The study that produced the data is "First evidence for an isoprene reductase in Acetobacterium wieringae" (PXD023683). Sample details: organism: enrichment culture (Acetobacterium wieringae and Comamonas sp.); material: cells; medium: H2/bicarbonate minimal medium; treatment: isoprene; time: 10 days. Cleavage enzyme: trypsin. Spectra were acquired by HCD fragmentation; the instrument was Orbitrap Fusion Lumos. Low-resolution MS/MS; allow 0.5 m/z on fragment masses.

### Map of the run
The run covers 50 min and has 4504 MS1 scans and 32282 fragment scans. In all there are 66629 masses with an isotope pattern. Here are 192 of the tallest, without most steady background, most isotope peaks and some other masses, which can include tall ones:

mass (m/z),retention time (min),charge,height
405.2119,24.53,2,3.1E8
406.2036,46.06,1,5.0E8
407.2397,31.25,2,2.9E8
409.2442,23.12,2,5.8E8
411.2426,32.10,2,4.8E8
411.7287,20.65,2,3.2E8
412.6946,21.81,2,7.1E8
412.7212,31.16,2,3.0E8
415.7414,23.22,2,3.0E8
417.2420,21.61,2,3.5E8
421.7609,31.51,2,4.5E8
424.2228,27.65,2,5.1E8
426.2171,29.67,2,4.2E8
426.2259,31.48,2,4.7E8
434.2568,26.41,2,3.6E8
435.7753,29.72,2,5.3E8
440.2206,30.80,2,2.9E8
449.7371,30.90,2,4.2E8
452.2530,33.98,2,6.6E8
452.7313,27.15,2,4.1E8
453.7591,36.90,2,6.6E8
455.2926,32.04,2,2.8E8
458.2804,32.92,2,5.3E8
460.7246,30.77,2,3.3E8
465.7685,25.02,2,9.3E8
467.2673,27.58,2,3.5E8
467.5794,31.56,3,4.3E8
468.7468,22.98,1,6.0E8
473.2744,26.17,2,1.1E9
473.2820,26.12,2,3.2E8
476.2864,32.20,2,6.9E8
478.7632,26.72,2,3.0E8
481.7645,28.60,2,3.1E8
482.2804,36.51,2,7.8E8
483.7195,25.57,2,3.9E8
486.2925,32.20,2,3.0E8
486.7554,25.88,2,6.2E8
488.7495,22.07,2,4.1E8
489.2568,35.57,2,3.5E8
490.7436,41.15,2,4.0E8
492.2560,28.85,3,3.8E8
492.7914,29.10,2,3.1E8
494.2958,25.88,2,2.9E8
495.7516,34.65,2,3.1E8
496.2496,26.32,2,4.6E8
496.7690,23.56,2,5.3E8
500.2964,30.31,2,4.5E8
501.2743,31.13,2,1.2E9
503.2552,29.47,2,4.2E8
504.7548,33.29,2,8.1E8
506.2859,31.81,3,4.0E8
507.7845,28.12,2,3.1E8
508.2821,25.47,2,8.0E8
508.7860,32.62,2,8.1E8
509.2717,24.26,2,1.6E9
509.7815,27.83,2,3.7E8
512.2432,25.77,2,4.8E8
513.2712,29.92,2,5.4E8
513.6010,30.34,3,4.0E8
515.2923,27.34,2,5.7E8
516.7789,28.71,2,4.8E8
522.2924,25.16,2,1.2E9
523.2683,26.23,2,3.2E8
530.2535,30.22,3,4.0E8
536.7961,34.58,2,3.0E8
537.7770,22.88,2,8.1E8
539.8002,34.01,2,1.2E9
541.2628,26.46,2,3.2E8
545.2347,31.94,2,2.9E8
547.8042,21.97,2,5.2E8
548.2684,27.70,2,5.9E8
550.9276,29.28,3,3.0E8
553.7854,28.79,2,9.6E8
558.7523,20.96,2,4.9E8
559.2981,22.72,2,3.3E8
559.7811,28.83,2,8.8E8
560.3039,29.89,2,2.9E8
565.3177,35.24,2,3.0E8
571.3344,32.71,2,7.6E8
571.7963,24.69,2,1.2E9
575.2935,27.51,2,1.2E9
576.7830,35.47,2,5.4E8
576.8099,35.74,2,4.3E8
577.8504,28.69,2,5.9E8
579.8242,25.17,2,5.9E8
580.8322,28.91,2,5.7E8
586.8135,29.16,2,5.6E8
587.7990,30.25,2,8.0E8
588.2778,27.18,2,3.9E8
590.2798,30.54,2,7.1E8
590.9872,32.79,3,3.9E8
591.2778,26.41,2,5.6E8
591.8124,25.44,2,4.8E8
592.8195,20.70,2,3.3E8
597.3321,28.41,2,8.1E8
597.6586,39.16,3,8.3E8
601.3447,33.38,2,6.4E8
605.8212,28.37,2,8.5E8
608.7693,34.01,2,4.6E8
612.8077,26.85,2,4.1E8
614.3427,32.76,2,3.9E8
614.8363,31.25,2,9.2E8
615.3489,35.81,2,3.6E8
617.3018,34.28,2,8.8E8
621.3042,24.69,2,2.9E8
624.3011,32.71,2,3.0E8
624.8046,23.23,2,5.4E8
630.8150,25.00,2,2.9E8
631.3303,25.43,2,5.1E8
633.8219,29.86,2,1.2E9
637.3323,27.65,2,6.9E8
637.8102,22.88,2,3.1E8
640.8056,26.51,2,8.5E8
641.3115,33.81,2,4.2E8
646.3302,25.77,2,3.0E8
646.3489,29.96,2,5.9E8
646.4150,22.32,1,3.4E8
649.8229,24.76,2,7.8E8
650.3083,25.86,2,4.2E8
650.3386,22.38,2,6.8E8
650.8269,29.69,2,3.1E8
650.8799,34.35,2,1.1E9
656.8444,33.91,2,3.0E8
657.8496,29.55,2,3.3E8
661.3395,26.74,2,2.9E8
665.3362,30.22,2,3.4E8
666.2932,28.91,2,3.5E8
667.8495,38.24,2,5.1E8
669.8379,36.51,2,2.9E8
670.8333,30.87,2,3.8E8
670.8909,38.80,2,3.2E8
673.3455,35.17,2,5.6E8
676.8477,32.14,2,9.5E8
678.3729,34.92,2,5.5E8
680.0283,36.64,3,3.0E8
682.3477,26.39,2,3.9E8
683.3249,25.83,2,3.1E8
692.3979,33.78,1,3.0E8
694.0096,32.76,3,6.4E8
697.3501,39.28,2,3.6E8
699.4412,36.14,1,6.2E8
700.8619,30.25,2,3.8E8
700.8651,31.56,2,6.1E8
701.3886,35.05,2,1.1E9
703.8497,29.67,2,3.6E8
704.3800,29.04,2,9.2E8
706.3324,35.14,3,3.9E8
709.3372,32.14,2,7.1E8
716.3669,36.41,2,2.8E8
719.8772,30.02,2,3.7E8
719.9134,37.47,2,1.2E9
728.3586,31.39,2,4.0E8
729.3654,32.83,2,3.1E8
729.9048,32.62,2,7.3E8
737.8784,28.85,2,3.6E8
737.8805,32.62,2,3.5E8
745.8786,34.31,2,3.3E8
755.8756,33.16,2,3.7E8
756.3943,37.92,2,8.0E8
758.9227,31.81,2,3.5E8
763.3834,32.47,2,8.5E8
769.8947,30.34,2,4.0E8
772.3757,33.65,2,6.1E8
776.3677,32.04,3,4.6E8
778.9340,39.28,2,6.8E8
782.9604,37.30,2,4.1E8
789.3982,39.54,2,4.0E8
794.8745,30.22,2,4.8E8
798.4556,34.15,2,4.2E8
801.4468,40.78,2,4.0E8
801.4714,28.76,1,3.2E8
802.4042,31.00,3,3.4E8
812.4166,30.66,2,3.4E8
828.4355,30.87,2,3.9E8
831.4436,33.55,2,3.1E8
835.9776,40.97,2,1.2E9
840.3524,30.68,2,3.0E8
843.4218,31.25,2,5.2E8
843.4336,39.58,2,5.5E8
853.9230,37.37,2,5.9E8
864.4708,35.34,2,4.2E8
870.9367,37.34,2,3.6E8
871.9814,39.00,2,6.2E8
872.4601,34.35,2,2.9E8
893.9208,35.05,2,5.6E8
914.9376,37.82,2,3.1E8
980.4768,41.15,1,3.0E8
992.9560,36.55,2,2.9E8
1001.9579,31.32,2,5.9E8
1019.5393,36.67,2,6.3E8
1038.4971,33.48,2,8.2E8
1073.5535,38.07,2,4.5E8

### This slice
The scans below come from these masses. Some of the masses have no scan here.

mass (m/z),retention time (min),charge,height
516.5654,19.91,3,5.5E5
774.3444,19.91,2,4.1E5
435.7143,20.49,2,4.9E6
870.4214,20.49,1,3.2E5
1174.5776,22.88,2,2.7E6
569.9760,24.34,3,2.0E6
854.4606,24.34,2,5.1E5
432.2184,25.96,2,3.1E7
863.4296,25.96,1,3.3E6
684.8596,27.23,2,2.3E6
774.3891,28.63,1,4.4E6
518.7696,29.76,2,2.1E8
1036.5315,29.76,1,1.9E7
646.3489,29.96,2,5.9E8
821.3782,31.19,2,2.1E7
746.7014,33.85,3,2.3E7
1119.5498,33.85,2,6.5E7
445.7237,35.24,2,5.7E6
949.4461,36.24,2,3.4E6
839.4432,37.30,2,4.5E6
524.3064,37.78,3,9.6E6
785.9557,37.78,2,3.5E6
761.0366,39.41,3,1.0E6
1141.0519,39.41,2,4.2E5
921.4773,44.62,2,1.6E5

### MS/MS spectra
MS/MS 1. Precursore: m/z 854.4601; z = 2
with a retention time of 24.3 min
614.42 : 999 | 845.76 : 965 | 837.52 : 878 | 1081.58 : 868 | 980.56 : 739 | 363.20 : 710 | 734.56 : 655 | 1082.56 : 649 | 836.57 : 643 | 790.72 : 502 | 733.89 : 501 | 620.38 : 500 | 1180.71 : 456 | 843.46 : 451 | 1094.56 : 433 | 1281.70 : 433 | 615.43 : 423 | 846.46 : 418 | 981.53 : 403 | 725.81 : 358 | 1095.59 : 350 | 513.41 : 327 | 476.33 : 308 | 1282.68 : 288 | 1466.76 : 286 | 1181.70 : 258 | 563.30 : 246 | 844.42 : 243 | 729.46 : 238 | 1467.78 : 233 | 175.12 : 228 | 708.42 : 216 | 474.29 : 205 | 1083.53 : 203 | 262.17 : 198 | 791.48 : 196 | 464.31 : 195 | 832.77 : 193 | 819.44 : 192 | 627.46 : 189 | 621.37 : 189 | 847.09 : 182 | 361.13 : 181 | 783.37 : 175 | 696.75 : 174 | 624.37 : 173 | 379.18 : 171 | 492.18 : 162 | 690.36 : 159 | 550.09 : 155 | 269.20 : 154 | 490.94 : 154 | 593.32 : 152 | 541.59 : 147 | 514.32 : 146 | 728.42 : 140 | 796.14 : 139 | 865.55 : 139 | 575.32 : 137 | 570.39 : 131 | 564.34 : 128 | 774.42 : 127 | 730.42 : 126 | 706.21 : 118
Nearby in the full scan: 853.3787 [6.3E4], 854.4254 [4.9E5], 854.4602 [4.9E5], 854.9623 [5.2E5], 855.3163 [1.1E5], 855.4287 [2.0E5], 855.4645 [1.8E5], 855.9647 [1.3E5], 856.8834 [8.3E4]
Putative peptide: KIGQTVTHNDTPQIR (0.99)
Peak labels: {"y1": 175.12, "y8++": 490.94, "y4": 513.41, "y4 M+1": 514.32, "y9++": 541.59, "y5": 614.42, "y5 M+1": 615.43, "b6": 627.46, "b7": 728.42, "y6": 729.46, "y6 M+1": 730.42, "y13++": 733.89, "y14++": 790.72, "y7": 843.46, "y7 M+1": 844.42, "precursor-H2O++": 845.76, "b8": 865.55, "y8": 980.56, "y8 M+1": 981.53, "y9": 1081.58, "y9 M+1": 1082.56, "b10": 1094.56, "b10 M+1": 1095.59, "y10": 1180.71, "y10 M+1": 1181.70, "y11": 1281.70, "y11 M+1": 1282.68, "y13": 1466.76, "y13 M+1": 1467.78}

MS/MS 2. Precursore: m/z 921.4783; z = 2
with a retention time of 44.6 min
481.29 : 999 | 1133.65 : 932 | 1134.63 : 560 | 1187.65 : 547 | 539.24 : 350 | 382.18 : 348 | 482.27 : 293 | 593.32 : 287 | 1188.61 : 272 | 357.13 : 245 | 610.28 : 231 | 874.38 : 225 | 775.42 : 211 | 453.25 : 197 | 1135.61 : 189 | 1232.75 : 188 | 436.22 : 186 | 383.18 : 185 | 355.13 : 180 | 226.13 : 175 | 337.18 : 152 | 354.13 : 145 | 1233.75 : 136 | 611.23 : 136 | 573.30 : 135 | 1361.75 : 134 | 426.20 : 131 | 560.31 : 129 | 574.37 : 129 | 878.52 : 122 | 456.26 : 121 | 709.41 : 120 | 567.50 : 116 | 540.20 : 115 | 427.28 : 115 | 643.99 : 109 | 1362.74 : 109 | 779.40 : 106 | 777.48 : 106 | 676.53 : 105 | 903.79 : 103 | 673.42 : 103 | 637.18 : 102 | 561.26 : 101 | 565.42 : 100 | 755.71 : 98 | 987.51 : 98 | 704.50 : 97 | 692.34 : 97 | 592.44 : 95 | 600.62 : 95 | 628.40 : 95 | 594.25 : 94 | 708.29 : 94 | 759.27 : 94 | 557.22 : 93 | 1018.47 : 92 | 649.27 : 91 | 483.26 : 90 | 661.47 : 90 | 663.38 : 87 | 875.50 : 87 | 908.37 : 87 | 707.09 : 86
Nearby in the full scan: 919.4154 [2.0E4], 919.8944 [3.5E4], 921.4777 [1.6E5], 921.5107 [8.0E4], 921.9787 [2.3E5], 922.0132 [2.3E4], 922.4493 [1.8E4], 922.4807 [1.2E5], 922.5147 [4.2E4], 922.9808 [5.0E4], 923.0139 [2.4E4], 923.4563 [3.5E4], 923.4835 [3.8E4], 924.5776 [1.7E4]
Putative peptide: [Gln->pyro-Glu]-QVGNVEVPQEAFMAVLK (0.99)
Peak labels: {"a4": 354.13, "b4": 382.18, "a5": 453.25, "b5": 481.29, "b5 M+1": 482.27, "y10++": 567.50, "b6-NH3": 593.32, "b6-NH3 M+1": 594.25, "b6": 610.28, "b7-NH3": 692.34, "b7": 709.41, "y7": 779.40, "y10": 1133.65, "y11": 1232.75, "y11 M+1": 1233.75, "y12": 1361.75, "y12 M+1": 1362.74}

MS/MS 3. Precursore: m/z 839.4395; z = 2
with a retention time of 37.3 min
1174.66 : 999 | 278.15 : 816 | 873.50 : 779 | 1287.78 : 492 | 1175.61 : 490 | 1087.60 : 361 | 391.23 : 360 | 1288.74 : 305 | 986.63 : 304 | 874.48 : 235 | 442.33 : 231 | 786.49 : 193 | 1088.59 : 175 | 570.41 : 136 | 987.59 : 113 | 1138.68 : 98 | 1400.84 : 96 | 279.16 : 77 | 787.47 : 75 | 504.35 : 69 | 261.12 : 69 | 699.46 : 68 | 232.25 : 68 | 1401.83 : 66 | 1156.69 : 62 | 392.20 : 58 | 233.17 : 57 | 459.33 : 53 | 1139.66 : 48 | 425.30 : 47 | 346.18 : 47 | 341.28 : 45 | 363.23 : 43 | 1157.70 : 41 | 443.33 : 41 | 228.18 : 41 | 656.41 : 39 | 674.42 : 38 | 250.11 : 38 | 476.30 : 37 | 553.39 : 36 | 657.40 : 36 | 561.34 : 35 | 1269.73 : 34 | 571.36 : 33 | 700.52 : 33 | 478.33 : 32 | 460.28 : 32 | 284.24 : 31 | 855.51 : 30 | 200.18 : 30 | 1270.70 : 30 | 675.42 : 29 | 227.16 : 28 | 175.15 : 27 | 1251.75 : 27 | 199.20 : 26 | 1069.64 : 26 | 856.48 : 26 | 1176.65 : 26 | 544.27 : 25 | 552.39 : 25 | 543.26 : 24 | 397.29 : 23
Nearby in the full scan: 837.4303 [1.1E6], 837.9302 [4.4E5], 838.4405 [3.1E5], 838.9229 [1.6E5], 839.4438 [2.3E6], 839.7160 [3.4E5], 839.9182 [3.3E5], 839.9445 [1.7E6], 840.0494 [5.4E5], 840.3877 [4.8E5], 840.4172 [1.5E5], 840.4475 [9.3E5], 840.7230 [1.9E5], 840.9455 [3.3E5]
Putative peptide: YNILSTISSEQPIGR (0.90)
Peak labels: {"y1": 175.15, "y2": 232.25, "a2": 250.11, "b2-NH3": 261.12, "b2": 278.15, "a3": 363.23, "b3": 391.23, "b3 M+1": 392.20, "y4-NH3": 425.30, "y4": 442.33, "y4 M+1": 443.33, "a4": 476.30, "b4": 504.35, "y5-H2O": 552.39, "y5-NH3": 553.39, "y5": 570.41, "y5 M+1": 571.36, "b6-H2O": 674.42, "y6": 699.46, "y6 M+1": 700.52, "y7": 786.49, "y8-H2O": 855.51, "y8": 873.50, "y8 M+1": 874.48, "y9": 986.63, "y9 M+1": 987.59, "y10-H2O": 1069.64, "y10": 1087.60, "y10 M+1": 1088.59, "y11-H2O": 1156.69, "y11": 1174.66, "y11 M+1": 1175.61, "y12-H2O": 1269.73, "y12": 1287.78, "y12 M+1": 1288.74, "y13": 1400.84, "y13 M+1": 1401.83}

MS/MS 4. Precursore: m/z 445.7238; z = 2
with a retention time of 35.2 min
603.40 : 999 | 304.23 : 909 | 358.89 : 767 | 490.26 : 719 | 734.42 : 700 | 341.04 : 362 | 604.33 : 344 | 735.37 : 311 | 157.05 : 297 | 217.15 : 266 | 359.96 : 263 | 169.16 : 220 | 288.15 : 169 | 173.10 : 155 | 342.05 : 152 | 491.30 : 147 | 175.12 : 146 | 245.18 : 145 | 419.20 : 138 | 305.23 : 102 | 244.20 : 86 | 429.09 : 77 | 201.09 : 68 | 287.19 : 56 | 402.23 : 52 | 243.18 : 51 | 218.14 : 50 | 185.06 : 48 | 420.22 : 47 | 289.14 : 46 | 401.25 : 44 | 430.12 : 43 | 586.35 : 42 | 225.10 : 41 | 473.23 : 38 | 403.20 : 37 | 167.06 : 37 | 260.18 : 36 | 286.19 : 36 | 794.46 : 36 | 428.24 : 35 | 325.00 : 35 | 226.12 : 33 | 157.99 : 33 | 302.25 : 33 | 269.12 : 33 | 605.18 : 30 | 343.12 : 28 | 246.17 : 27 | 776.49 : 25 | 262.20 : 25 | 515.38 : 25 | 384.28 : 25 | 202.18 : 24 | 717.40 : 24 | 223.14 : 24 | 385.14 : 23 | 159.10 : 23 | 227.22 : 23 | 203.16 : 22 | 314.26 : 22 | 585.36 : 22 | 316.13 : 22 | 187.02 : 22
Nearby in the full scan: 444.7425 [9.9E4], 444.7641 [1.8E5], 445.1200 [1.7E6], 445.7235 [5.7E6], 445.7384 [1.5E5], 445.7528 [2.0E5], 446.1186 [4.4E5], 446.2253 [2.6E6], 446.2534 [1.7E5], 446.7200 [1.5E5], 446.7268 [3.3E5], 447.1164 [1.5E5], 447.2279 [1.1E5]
Putative peptide: [Carbamyl]-LMIADER (0.85)
Peak labels: {"b1": 157.05, "y1": 175.12, "a2": 260.18, "y2-H2O": 286.19, "y2-NH3": 287.19, "b2": 288.15, "y2": 304.23, "b3": 401.25, "y3-NH3": 402.23, "y3": 419.20, "y3 M+1": 420.22, "y4-NH3": 473.23, "y4": 490.26, "y4 M+1": 491.30, "y5-H2O": 585.36, "y5-NH3": 586.35, "y5": 603.40, "y5 M+1": 604.33, "y6-NH3": 717.40, "y6": 734.42, "y6 M+1": 735.37}

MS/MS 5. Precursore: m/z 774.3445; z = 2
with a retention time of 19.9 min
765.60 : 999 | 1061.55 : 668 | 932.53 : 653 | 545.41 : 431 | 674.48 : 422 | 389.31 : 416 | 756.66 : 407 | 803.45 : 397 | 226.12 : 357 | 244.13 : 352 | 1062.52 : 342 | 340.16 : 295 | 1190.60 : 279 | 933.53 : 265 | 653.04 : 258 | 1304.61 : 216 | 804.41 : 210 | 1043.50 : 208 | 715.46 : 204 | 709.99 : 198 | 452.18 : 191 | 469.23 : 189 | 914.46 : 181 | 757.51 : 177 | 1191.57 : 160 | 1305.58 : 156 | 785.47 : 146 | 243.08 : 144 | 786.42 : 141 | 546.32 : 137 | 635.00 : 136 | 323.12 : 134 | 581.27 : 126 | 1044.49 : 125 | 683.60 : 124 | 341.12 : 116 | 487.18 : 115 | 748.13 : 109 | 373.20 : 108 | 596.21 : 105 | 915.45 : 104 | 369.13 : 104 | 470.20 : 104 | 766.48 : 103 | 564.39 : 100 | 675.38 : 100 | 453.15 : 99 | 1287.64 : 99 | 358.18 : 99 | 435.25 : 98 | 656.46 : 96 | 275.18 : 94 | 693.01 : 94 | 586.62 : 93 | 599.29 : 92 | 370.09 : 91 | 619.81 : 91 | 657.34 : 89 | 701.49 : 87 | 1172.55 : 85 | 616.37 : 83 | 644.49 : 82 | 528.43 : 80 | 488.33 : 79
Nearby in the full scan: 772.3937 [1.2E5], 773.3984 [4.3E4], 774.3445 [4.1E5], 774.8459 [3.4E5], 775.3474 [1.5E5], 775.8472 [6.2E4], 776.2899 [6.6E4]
Putative peptide: ENNEEEEEGVNKK (0.99)
Peak labels: {"b2-H2O": 226.12, "b2": 244.13, "y2": 275.18, "b3-H2O": 340.16, "b3": 358.18, "y3": 389.31, "b4-H2O": 469.23, "b4": 487.18, "y4": 488.33, "y5-NH3": 528.43, "y5": 545.41, "y5 M+1": 546.32, "b5-NH3": 599.29, "b5": 616.37, "y11++": 653.04, "y6-H2O": 656.46, "y6": 674.48, "y6 M+1": 675.38, "y12++": 709.99, "precursor-H2O++": 765.60, "y7-H2O": 785.47, "y7": 803.45, "y7 M+1": 804.41, "y8-H2O": 914.46, "y8": 932.53, "y8 M+1": 933.53, "y9": 1061.55, "y9 M+1": 1062.52, "y10-H2O": 1172.55, "y10": 1190.60, "y10 M+1": 1191.57, "y11-NH3": 1287.64, "y11": 1304.61, "y11 M+1": 1305.58}

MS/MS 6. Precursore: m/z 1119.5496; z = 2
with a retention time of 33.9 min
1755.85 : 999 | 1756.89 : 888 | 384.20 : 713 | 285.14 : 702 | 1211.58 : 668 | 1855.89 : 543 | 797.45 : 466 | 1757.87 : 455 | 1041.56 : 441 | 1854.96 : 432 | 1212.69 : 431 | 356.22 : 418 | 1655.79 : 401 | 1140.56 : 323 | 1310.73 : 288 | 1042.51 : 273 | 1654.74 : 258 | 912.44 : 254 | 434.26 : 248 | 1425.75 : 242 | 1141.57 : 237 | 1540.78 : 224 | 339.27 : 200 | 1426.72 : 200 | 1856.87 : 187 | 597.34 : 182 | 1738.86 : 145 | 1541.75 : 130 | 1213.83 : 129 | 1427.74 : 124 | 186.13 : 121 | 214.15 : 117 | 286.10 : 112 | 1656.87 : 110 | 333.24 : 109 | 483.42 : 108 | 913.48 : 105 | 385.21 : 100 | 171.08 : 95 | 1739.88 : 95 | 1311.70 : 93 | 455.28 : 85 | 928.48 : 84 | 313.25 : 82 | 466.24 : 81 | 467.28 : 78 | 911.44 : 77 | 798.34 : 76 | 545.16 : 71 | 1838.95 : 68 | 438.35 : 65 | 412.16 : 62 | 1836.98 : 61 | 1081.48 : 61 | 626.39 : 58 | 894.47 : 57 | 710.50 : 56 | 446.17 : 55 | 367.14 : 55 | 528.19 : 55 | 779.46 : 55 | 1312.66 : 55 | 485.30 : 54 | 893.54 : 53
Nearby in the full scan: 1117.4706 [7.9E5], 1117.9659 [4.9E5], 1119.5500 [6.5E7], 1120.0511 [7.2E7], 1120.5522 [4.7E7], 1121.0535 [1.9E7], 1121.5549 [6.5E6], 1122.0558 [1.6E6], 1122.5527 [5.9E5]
Putative peptide: VANVVTNDDVAVEDSLYTTGR (0.99)
Peak labels: {"b2": 171.08, "y2-H2O": 214.15, "b3": 285.14, "y3": 333.24, "a4": 356.22, "b4-NH3": 367.14, "b4": 384.20, "b4 M+1": 385.21, "y4": 434.26, "a5": 455.28, "b5-NH3": 466.24, "b5": 483.42, "y5": 597.34, "y6": 710.50, "y7-H2O": 779.46, "y7": 797.45, "y7 M+1": 798.34, "y8-H2O": 894.47, "b9-NH3": 911.44, "y8": 912.44, "y8 M+1": 913.48, "b9": 928.48, "y9": 1041.56, "y9 M+1": 1042.51, "b11-NH3": 1081.48, "y10": 1140.56, "y10 M+1": 1141.57, "y11": 1211.58, "y11 M+1": 1212.69, "y12": 1310.73, "y12 M+1": 1311.70, "y13": 1425.75, "y13 M+1": 1426.72, "y14": 1540.78, "y14 M+1": 1541.75, "y15": 1654.74, "y16-NH3": 1738.86, "y16-NH3 M+1": 1739.88, "y16": 1755.85, "y16 M+1": 1756.89, "y17-H2O": 1836.98, "y17": 1854.96, "y17 M+1": 1855.89}

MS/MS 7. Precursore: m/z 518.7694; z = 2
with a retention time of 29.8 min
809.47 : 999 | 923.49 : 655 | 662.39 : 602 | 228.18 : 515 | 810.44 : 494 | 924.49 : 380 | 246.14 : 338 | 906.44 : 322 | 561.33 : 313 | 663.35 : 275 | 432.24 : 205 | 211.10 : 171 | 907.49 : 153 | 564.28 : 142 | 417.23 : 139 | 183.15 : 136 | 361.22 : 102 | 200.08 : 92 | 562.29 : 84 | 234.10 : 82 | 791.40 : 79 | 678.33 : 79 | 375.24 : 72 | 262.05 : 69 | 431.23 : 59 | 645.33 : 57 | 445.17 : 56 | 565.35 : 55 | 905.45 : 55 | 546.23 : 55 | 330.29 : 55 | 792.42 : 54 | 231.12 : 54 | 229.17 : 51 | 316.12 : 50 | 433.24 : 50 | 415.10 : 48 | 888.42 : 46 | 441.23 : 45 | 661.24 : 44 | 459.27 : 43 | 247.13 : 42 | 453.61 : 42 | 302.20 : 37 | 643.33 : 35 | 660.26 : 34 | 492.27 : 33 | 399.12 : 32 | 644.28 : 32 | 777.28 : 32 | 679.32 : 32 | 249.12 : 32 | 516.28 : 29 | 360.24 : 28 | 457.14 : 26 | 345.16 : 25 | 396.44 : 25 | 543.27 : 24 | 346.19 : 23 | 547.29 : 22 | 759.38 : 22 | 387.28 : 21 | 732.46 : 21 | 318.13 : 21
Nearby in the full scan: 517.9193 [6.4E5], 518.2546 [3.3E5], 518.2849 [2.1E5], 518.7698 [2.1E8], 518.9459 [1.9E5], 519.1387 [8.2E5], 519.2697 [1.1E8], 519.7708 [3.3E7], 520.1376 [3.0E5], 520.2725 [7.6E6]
Putative peptide: INFTEADVK (0.99)
Peak labels: {"a2": 200.08, "b2-NH3": 211.10, "b2": 228.18, "y2": 246.14, "y3": 361.22, "b3": 375.24, "y4": 432.24, "y4 M+1": 433.24, "b4-NH3": 459.27, "y5-H2O": 543.27, "y5": 561.33, "y5 M+1": 562.29, "y6-NH3": 645.33, "y6": 662.39, "y6 M+1": 663.35, "y7": 809.47, "y7 M+1": 810.44, "y8-H2O": 905.45, "y8-NH3": 906.44, "y8-NH3 M+1": 907.49, "y8": 923.49, "y8 M+1": 924.49}

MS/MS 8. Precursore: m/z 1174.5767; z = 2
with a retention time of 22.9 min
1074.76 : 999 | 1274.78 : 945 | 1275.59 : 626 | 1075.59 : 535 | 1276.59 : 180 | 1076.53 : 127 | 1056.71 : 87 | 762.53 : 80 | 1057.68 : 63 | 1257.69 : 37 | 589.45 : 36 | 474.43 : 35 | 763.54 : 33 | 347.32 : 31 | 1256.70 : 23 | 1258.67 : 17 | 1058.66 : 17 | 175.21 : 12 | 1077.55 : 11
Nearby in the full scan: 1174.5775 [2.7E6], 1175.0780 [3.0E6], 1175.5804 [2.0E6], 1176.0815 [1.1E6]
Putative peptide: unassigned

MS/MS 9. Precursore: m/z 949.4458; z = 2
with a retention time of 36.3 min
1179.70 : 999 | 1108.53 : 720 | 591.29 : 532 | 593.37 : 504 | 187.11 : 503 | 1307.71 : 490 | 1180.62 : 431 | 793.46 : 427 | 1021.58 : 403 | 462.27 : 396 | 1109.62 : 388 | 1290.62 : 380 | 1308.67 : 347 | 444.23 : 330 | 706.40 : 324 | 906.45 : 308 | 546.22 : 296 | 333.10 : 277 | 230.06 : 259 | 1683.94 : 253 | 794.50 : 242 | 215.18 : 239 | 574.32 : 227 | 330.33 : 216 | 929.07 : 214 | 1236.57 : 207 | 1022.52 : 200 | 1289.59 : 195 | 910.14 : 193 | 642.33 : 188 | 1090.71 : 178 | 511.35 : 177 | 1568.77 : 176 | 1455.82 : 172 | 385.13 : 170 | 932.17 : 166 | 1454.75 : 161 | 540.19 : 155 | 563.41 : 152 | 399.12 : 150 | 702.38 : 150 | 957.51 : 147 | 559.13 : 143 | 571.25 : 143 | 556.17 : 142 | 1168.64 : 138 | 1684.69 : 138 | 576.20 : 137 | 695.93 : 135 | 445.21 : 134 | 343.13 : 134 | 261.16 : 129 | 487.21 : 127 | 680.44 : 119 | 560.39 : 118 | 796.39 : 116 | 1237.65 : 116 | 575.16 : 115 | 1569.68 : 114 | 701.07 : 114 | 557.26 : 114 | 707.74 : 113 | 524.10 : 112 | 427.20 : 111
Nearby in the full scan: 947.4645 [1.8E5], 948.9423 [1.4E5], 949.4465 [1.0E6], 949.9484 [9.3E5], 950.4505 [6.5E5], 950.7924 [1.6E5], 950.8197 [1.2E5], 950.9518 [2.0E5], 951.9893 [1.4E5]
Putative peptide: TLDNFQASDLSLMEGEK (0.99)
Peak labels: {"a2": 187.11, "b2": 215.18, "b3": 330.33, "y3": 333.10, "b4-NH3": 427.20, "b4": 444.23, "y4": 462.27, "y9++": 511.35, "a5": 563.41, "b5-NH3": 574.32, "b5-NH3 M+1": 575.16, "y5-NH3": 576.20, "b5": 591.29, "y5": 593.37, "b6-NH3": 702.38, "y6": 706.40, "y7": 793.46, "y7 M+1": 794.50, "y8": 906.45, "y9": 1021.58, "y9 M+1": 1022.52, "y10": 1108.53, "y10 M+1": 1109.62, "y11": 1179.70, "y11 M+1": 1180.62, "y12-H2O": 1289.59, "y12-NH3": 1290.62, "y12": 1307.71, "y12 M+1": 1308.67, "y13": 1454.75, "y13 M+1": 1455.82, "y14": 1568.77, "y14 M+1": 1569.68, "y15": 1683.94}

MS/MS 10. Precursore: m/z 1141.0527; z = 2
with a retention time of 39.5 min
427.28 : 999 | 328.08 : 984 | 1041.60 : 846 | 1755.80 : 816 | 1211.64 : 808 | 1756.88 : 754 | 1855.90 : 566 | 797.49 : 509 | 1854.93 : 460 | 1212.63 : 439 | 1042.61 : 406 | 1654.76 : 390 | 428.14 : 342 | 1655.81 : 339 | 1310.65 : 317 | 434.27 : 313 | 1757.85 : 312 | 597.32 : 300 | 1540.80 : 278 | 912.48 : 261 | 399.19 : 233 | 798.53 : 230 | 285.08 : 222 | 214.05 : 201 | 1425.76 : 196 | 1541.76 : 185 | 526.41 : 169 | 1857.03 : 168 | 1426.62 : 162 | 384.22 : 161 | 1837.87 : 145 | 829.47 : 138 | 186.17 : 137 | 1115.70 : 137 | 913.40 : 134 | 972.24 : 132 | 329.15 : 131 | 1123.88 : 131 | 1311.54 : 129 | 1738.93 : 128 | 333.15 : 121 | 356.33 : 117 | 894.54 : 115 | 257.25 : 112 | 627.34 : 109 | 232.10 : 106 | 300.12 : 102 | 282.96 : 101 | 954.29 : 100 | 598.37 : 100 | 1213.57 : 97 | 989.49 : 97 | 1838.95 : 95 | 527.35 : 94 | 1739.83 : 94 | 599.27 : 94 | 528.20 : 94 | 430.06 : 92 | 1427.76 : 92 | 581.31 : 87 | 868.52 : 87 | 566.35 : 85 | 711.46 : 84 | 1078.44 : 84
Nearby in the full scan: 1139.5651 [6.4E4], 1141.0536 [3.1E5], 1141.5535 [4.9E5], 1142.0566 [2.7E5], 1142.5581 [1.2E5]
Against scan 6, this peptide measures about 43.01 Da heavier. The peaks in common include that scan's y9, y11, y12, y13, y14, y15, y16 and y17. Moved by the same mass: that scan's b3 to 328.08, b4 to 427.28, b5 to 526.41.
Putative peptide: [Carbamyl]-VANVVTNDDVAVEDSLYTTGR (0.85)
Peak labels: {"a2": 186.17, "y2": 232.10, "a3": 300.12, "b3": 328.08, "y3": 333.15, "a4": 399.19, "b4": 427.28, "b4 M+1": 428.14, "y4": 434.27, "b5": 526.41, "y5": 597.32, "y5 M+1": 598.37, "b6": 627.34, "y7": 797.49, "y7 M+1": 798.53, "y8-H2O": 894.54, "y8": 912.48, "y8 M+1": 913.40, "y9": 1041.60, "y9 M+1": 1042.61, "y11": 1211.64, "y11 M+1": 1212.63, "y12": 1310.65, "y12 M+1": 1311.54, "y13": 1425.76, "y13 M+1": 1426.62, "y14": 1540.80, "y14 M+1": 1541.76, "y15": 1654.76, "y15 M+1": 1655.81, "y16": 1755.80, "y16 M+1": 1756.88, "y17-NH3": 1837.87, "y17-NH3 M+1": 1838.95, "y17": 1854.93, "y17 M+1": 1855.90}

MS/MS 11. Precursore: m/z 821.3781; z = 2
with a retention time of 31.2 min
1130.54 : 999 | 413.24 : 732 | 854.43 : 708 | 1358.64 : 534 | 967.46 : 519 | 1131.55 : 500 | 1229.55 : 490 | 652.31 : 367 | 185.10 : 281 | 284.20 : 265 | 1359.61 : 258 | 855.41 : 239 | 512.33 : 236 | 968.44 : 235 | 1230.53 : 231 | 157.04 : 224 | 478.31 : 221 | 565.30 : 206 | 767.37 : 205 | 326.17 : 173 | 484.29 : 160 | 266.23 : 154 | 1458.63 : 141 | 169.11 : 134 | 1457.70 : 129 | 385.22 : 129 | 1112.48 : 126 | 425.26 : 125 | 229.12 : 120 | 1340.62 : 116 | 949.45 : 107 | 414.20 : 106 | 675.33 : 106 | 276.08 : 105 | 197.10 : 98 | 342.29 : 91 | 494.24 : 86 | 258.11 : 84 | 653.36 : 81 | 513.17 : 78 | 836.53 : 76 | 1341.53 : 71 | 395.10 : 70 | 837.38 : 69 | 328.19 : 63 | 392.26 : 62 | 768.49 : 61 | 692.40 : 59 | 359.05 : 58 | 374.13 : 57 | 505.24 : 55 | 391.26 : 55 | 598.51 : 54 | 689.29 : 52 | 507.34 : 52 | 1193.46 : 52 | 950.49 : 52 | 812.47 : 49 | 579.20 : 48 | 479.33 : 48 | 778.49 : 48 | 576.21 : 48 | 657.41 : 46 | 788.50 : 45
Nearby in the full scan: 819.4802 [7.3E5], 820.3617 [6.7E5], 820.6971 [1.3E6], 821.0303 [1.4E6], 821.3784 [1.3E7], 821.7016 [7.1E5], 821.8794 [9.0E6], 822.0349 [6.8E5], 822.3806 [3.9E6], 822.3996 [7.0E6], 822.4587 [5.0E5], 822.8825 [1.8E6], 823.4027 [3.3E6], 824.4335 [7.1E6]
Putative peptide: SPVEVYLSDSSSDEK (0.99)
Peak labels: {"a2": 157.04, "b2": 185.10, "y2-H2O": 258.11, "b3-H2O": 266.23, "y2": 276.08, "b3": 284.20, "y3-NH3": 374.13, "a4": 385.22, "y3": 391.26, "b4-H2O": 395.10, "b4": 413.24, "b4 M+1": 414.20, "y4": 478.31, "y4 M+1": 479.33, "a5 or y9++": 484.29, "b5-H2O": 494.24, "b5": 512.33, "b5 M+1": 513.17, "y5": 565.30, "y6": 652.31, "y6 M+1": 653.36, "b6-H2O": 657.41, "b6": 675.33, "y7": 767.37, "y7 M+1": 768.49, "b7": 788.50, "precursor-H2O++": 812.47, "y8": 854.43, "y8 M+1": 855.41, "y9-H2O": 949.45, "y9": 967.46, "y9 M+1": 968.44, "y10-H2O": 1112.48, "y10": 1130.54, "y10 M+1": 1131.55, "y11": 1229.55, "y11 M+1": 1230.53, "y12-H2O": 1340.62, "y12": 1358.64, "y12 M+1": 1359.61, "y13": 1457.70, "y13 M+1": 1458.63}

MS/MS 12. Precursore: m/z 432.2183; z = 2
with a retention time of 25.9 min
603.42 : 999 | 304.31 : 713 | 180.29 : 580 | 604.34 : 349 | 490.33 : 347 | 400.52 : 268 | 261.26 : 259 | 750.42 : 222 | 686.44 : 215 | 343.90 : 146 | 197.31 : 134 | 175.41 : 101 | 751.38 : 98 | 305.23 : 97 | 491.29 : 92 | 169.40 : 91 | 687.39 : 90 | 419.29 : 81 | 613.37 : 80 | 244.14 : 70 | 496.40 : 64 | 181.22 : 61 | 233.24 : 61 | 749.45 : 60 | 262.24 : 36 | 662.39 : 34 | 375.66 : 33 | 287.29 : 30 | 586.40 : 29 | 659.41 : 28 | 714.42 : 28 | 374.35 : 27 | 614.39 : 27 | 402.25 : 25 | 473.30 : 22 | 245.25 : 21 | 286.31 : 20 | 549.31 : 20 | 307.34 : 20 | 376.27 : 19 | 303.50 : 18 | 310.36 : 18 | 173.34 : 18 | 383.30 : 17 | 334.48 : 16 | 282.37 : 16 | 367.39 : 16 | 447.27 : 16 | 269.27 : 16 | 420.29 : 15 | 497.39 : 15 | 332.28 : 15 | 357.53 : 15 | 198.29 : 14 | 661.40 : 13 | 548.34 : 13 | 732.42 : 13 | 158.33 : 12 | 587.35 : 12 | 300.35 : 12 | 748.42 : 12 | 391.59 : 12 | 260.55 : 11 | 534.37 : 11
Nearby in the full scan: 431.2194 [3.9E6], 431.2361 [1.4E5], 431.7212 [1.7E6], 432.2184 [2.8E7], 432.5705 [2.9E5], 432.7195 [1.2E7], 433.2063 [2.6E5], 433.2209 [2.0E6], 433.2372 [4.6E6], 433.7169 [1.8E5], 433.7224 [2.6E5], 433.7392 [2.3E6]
Relative to scan 4, the neutral mass is about 27.01 Da lighter. The peaks in common include that scan's y1, y2, y3, y4 and y5. Shifted by that mass: scan 4's b2 to 261.26, b3 to 374.35.
Putative peptide: LM[Oxidation]IADER (0.99)
Peak labels: {"y1": 175.41, "a2": 233.24, "b2": 261.26, "y2-NH3": 287.29, "y2": 304.31, "b3": 374.35, "y3-NH3": 402.25, "y3": 419.29, "y3 M+1": 420.29, "y4-NH3": 473.30, "y4": 490.33, "y4 M+1": 491.29, "y5-NH3": 586.40, "y5-NH3 M+1": 587.35, "y5": 603.42, "y5 M+1": 604.34, "y6": 750.42, "y6 M+1": 751.38}

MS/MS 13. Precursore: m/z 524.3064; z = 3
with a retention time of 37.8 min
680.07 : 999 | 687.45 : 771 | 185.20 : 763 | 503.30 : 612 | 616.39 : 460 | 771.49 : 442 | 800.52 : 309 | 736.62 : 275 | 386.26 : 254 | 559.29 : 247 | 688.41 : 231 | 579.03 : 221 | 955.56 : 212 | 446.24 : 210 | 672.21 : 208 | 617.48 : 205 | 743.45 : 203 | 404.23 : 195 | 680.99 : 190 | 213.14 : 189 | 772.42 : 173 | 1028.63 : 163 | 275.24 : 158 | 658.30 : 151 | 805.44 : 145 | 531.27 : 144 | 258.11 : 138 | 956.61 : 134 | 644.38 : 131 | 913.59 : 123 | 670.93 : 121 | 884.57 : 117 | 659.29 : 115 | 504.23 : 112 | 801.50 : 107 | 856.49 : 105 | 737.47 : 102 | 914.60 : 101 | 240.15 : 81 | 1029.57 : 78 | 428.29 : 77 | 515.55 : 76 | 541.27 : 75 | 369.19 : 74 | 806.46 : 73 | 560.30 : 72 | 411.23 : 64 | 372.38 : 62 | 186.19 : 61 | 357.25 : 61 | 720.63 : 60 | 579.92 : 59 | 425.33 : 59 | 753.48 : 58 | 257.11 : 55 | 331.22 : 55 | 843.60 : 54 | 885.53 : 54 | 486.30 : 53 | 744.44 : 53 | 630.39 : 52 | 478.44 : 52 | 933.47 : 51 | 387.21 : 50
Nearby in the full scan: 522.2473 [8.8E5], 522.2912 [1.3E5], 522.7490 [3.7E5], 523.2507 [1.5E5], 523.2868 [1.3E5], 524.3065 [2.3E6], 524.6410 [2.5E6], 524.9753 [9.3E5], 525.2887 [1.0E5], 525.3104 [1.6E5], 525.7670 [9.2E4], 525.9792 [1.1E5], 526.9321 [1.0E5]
Putative peptide: VISDKDILALVEQK (0.99)
Peak labels: {"a2": 185.20, "b2": 213.14, "y2-H2O": 257.11, "y2": 275.24, "b7++ or y3-H2O": 386.26, "y3": 404.23, "b9++": 478.44, "y4-NH3": 486.30, "y4": 503.30, "y4 M+1": 504.23, "y10++": 579.03, "y5": 616.39, "y5 M+1": 617.48, "a6": 630.39, "b6": 658.30, "y12-H2O++": 670.93, "y12++": 680.07, "y6": 687.45, "y6 M+1": 688.41, "y13++": 736.62, "b7-H2O": 753.48, "b7": 771.49, "b7 M+1": 772.42, "y7": 800.52, "y7 M+1": 801.50, "b8": 884.57, "b8 M+1": 885.53, "y8": 913.59, "b9": 955.56, "b9 M+1": 956.61, "y9": 1028.63, "y9 M+1": 1029.57}

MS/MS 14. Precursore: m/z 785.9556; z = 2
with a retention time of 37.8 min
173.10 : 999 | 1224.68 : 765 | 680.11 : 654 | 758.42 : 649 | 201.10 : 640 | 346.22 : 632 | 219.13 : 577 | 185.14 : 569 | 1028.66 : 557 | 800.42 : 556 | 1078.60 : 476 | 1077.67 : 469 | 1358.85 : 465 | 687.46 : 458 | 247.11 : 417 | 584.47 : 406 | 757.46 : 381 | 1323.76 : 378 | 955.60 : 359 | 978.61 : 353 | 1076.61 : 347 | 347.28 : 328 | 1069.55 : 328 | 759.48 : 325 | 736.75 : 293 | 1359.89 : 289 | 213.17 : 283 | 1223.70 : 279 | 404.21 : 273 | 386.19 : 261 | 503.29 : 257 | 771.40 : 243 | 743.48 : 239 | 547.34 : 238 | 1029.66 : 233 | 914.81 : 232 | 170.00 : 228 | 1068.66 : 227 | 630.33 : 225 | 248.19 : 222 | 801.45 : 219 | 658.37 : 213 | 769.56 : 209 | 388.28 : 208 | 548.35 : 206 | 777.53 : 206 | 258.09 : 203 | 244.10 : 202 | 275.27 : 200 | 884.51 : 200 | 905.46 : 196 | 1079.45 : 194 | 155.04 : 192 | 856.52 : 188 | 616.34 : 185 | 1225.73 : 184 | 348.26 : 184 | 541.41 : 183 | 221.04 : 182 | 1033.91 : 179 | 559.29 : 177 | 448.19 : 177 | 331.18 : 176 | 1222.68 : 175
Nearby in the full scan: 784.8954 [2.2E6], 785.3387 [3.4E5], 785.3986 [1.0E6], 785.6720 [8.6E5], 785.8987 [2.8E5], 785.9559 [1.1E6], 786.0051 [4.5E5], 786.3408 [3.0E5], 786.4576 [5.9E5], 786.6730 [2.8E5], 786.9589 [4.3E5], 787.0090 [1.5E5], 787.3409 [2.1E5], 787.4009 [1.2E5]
The same neutral mass as scan 13, at another charge and at about the same time. Shared peaks include that scan's y3, y4, y5, y6, y7, y9, y12++ and y13++.
Putative peptide: VISDKDILALVEQK (0.99)
Peak labels: {"a2": 185.14, "b2": 213.17, "y2": 275.27, "y3-H2O or b7++": 386.19, "y3": 404.21, "y4": 503.29, "b11++": 584.47, "y5": 616.34, "a6": 630.33, "b6": 658.37, "y12++": 680.11, "y6": 687.46, "y13++": 736.75, "a7": 743.48, "b7": 771.40, "y7": 800.42, "y7 M+1": 801.45, "a8": 856.52, "b8": 884.51, "b9": 955.60, "y9": 1028.66, "y9 M+1": 1029.66, "b10": 1068.66, "y12": 1358.85, "y12 M+1": 1359.89}

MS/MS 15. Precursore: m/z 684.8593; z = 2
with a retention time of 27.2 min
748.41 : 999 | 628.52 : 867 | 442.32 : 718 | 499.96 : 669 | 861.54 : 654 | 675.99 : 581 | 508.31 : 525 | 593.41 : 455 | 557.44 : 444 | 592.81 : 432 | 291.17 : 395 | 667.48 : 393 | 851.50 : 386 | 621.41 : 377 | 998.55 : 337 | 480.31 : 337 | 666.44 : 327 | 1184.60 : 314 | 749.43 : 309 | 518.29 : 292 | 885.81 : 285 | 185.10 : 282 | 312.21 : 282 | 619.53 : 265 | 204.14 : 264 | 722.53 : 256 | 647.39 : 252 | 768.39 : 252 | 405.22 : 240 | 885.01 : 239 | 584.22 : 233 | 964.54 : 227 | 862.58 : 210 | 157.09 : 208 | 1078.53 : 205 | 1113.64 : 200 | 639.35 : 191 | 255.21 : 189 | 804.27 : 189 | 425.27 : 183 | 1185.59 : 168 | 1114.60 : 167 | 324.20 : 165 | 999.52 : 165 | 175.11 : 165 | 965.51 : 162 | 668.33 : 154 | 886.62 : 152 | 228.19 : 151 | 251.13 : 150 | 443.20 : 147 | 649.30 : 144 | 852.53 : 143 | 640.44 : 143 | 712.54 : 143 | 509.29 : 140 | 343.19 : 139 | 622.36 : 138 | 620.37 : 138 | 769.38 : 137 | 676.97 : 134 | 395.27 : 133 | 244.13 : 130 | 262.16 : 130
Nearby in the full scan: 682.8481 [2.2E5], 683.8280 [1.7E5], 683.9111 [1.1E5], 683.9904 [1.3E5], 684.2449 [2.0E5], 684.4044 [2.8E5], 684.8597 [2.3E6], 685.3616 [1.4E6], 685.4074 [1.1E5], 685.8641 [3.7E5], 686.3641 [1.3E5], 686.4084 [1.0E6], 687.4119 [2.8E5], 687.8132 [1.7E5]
Putative peptide: IAADHLTELNSGK (0.99)
Peak labels: {"a2": 157.09, "b2": 185.10, "y2": 204.14, "a3": 228.19, "y3": 291.17, "y6++": 324.20, "a4": 343.19, "y4": 405.22, "a5": 480.31, "y9++": 499.96, "b5": 508.31, "b5 M+1": 509.29, "y5": 518.29, "y10++": 557.44, "y11++": 592.81, "b6": 621.41, "b6 M+1": 622.36, "y12++": 628.52, "y6": 647.39, "precursor-H2O++": 675.99, "b7": 722.53, "y7": 748.41, "y7 M+1": 749.43, "b8": 851.50, "b8 M+1": 852.53, "y8": 861.54, "y8 M+1": 862.58, "b9": 964.54, "b9 M+1": 965.51, "y9": 998.55, "y9 M+1": 999.52, "b10": 1078.53, "y10": 1113.64, "y10 M+1": 1114.60, "y11": 1184.60, "y11 M+1": 1185.59}

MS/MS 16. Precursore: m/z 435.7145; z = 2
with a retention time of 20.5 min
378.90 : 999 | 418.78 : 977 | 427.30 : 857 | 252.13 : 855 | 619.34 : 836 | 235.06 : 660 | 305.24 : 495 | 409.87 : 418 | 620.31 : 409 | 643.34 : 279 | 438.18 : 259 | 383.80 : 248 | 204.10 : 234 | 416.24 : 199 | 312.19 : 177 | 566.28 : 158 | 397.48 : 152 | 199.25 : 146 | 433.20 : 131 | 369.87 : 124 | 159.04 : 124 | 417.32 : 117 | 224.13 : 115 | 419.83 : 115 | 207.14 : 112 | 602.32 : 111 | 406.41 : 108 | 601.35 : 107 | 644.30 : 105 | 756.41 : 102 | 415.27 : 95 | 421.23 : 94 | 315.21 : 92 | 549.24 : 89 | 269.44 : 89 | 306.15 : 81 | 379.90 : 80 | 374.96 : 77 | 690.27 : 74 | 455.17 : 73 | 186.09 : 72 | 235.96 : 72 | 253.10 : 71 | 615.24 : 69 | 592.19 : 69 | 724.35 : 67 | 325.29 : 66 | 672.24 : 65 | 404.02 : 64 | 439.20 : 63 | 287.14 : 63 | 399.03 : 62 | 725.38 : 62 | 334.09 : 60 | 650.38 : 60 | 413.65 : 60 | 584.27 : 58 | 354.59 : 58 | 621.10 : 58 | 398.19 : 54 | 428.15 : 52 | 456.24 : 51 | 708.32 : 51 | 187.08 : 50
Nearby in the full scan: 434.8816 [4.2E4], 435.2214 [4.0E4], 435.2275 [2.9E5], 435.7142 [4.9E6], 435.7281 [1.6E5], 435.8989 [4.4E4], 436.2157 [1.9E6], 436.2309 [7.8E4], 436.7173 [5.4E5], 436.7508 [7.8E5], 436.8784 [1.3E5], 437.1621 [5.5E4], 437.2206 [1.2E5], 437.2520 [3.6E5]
Putative peptide: NHWQTGK (0.99)
Peak labels: {"W immonium": 159.04, "y2-H2O": 186.09, "y2": 204.10, "a2": 224.13, "b2-NH3": 235.06, "b2": 252.13, "y3-H2O": 287.14, "y3": 305.24, "y6++": 378.90, "y4-H2O": 415.27, "y4-NH3": 416.24, "b3-NH3": 421.23, "y4": 433.20, "b3": 438.18, "b3 M+1": 439.20, "b4-NH3": 549.24, "b4": 566.28, "y5-H2O": 601.35, "y5-NH3": 602.32, "y5": 619.34, "y5 M+1": 620.31, "b5-NH3": 650.38, "b6": 724.35, "y6": 756.41}

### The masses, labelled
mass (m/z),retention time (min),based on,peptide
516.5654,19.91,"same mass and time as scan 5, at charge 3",ENNEEEEEGVNKK
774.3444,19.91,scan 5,ENNEEEEEGVNKK
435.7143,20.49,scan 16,NHWQTGK
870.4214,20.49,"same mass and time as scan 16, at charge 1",NHWQTGK
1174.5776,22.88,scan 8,unknown
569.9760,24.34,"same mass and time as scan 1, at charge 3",KIGQTVTHNDTPQIR
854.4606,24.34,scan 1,KIGQTVTHNDTPQIR
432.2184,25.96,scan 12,LM[Oxidation]IADER
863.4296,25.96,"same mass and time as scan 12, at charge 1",LM[Oxidation]IADER
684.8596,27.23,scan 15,IAADHLTELNSGK
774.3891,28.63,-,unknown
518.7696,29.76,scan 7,INFTEADVK
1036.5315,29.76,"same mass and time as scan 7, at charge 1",INFTEADVK
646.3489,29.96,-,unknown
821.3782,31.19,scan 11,SPVEVYLSDSSSDEK
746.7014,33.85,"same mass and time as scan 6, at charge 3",VANVVTNDDVAVEDSLYTTGR
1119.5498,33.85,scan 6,VANVVTNDDVAVEDSLYTTGR
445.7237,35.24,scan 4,[Carbamyl]-LMIADER
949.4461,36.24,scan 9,TLDNFQASDLSLMEGEK
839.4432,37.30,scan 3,YNILSTISSEQPIGR
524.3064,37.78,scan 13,VISDKDILALVEQK
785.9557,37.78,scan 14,VISDKDILALVEQK
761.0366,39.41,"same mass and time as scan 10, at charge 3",[Carbamyl]-VANVVTNDDVAVEDSLYTTGR
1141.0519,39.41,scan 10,[Carbamyl]-VANVVTNDDVAVEDSLYTTGR
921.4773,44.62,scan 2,[Gln->pyro-Glu]-QVGNVEVPQEAFMAVLK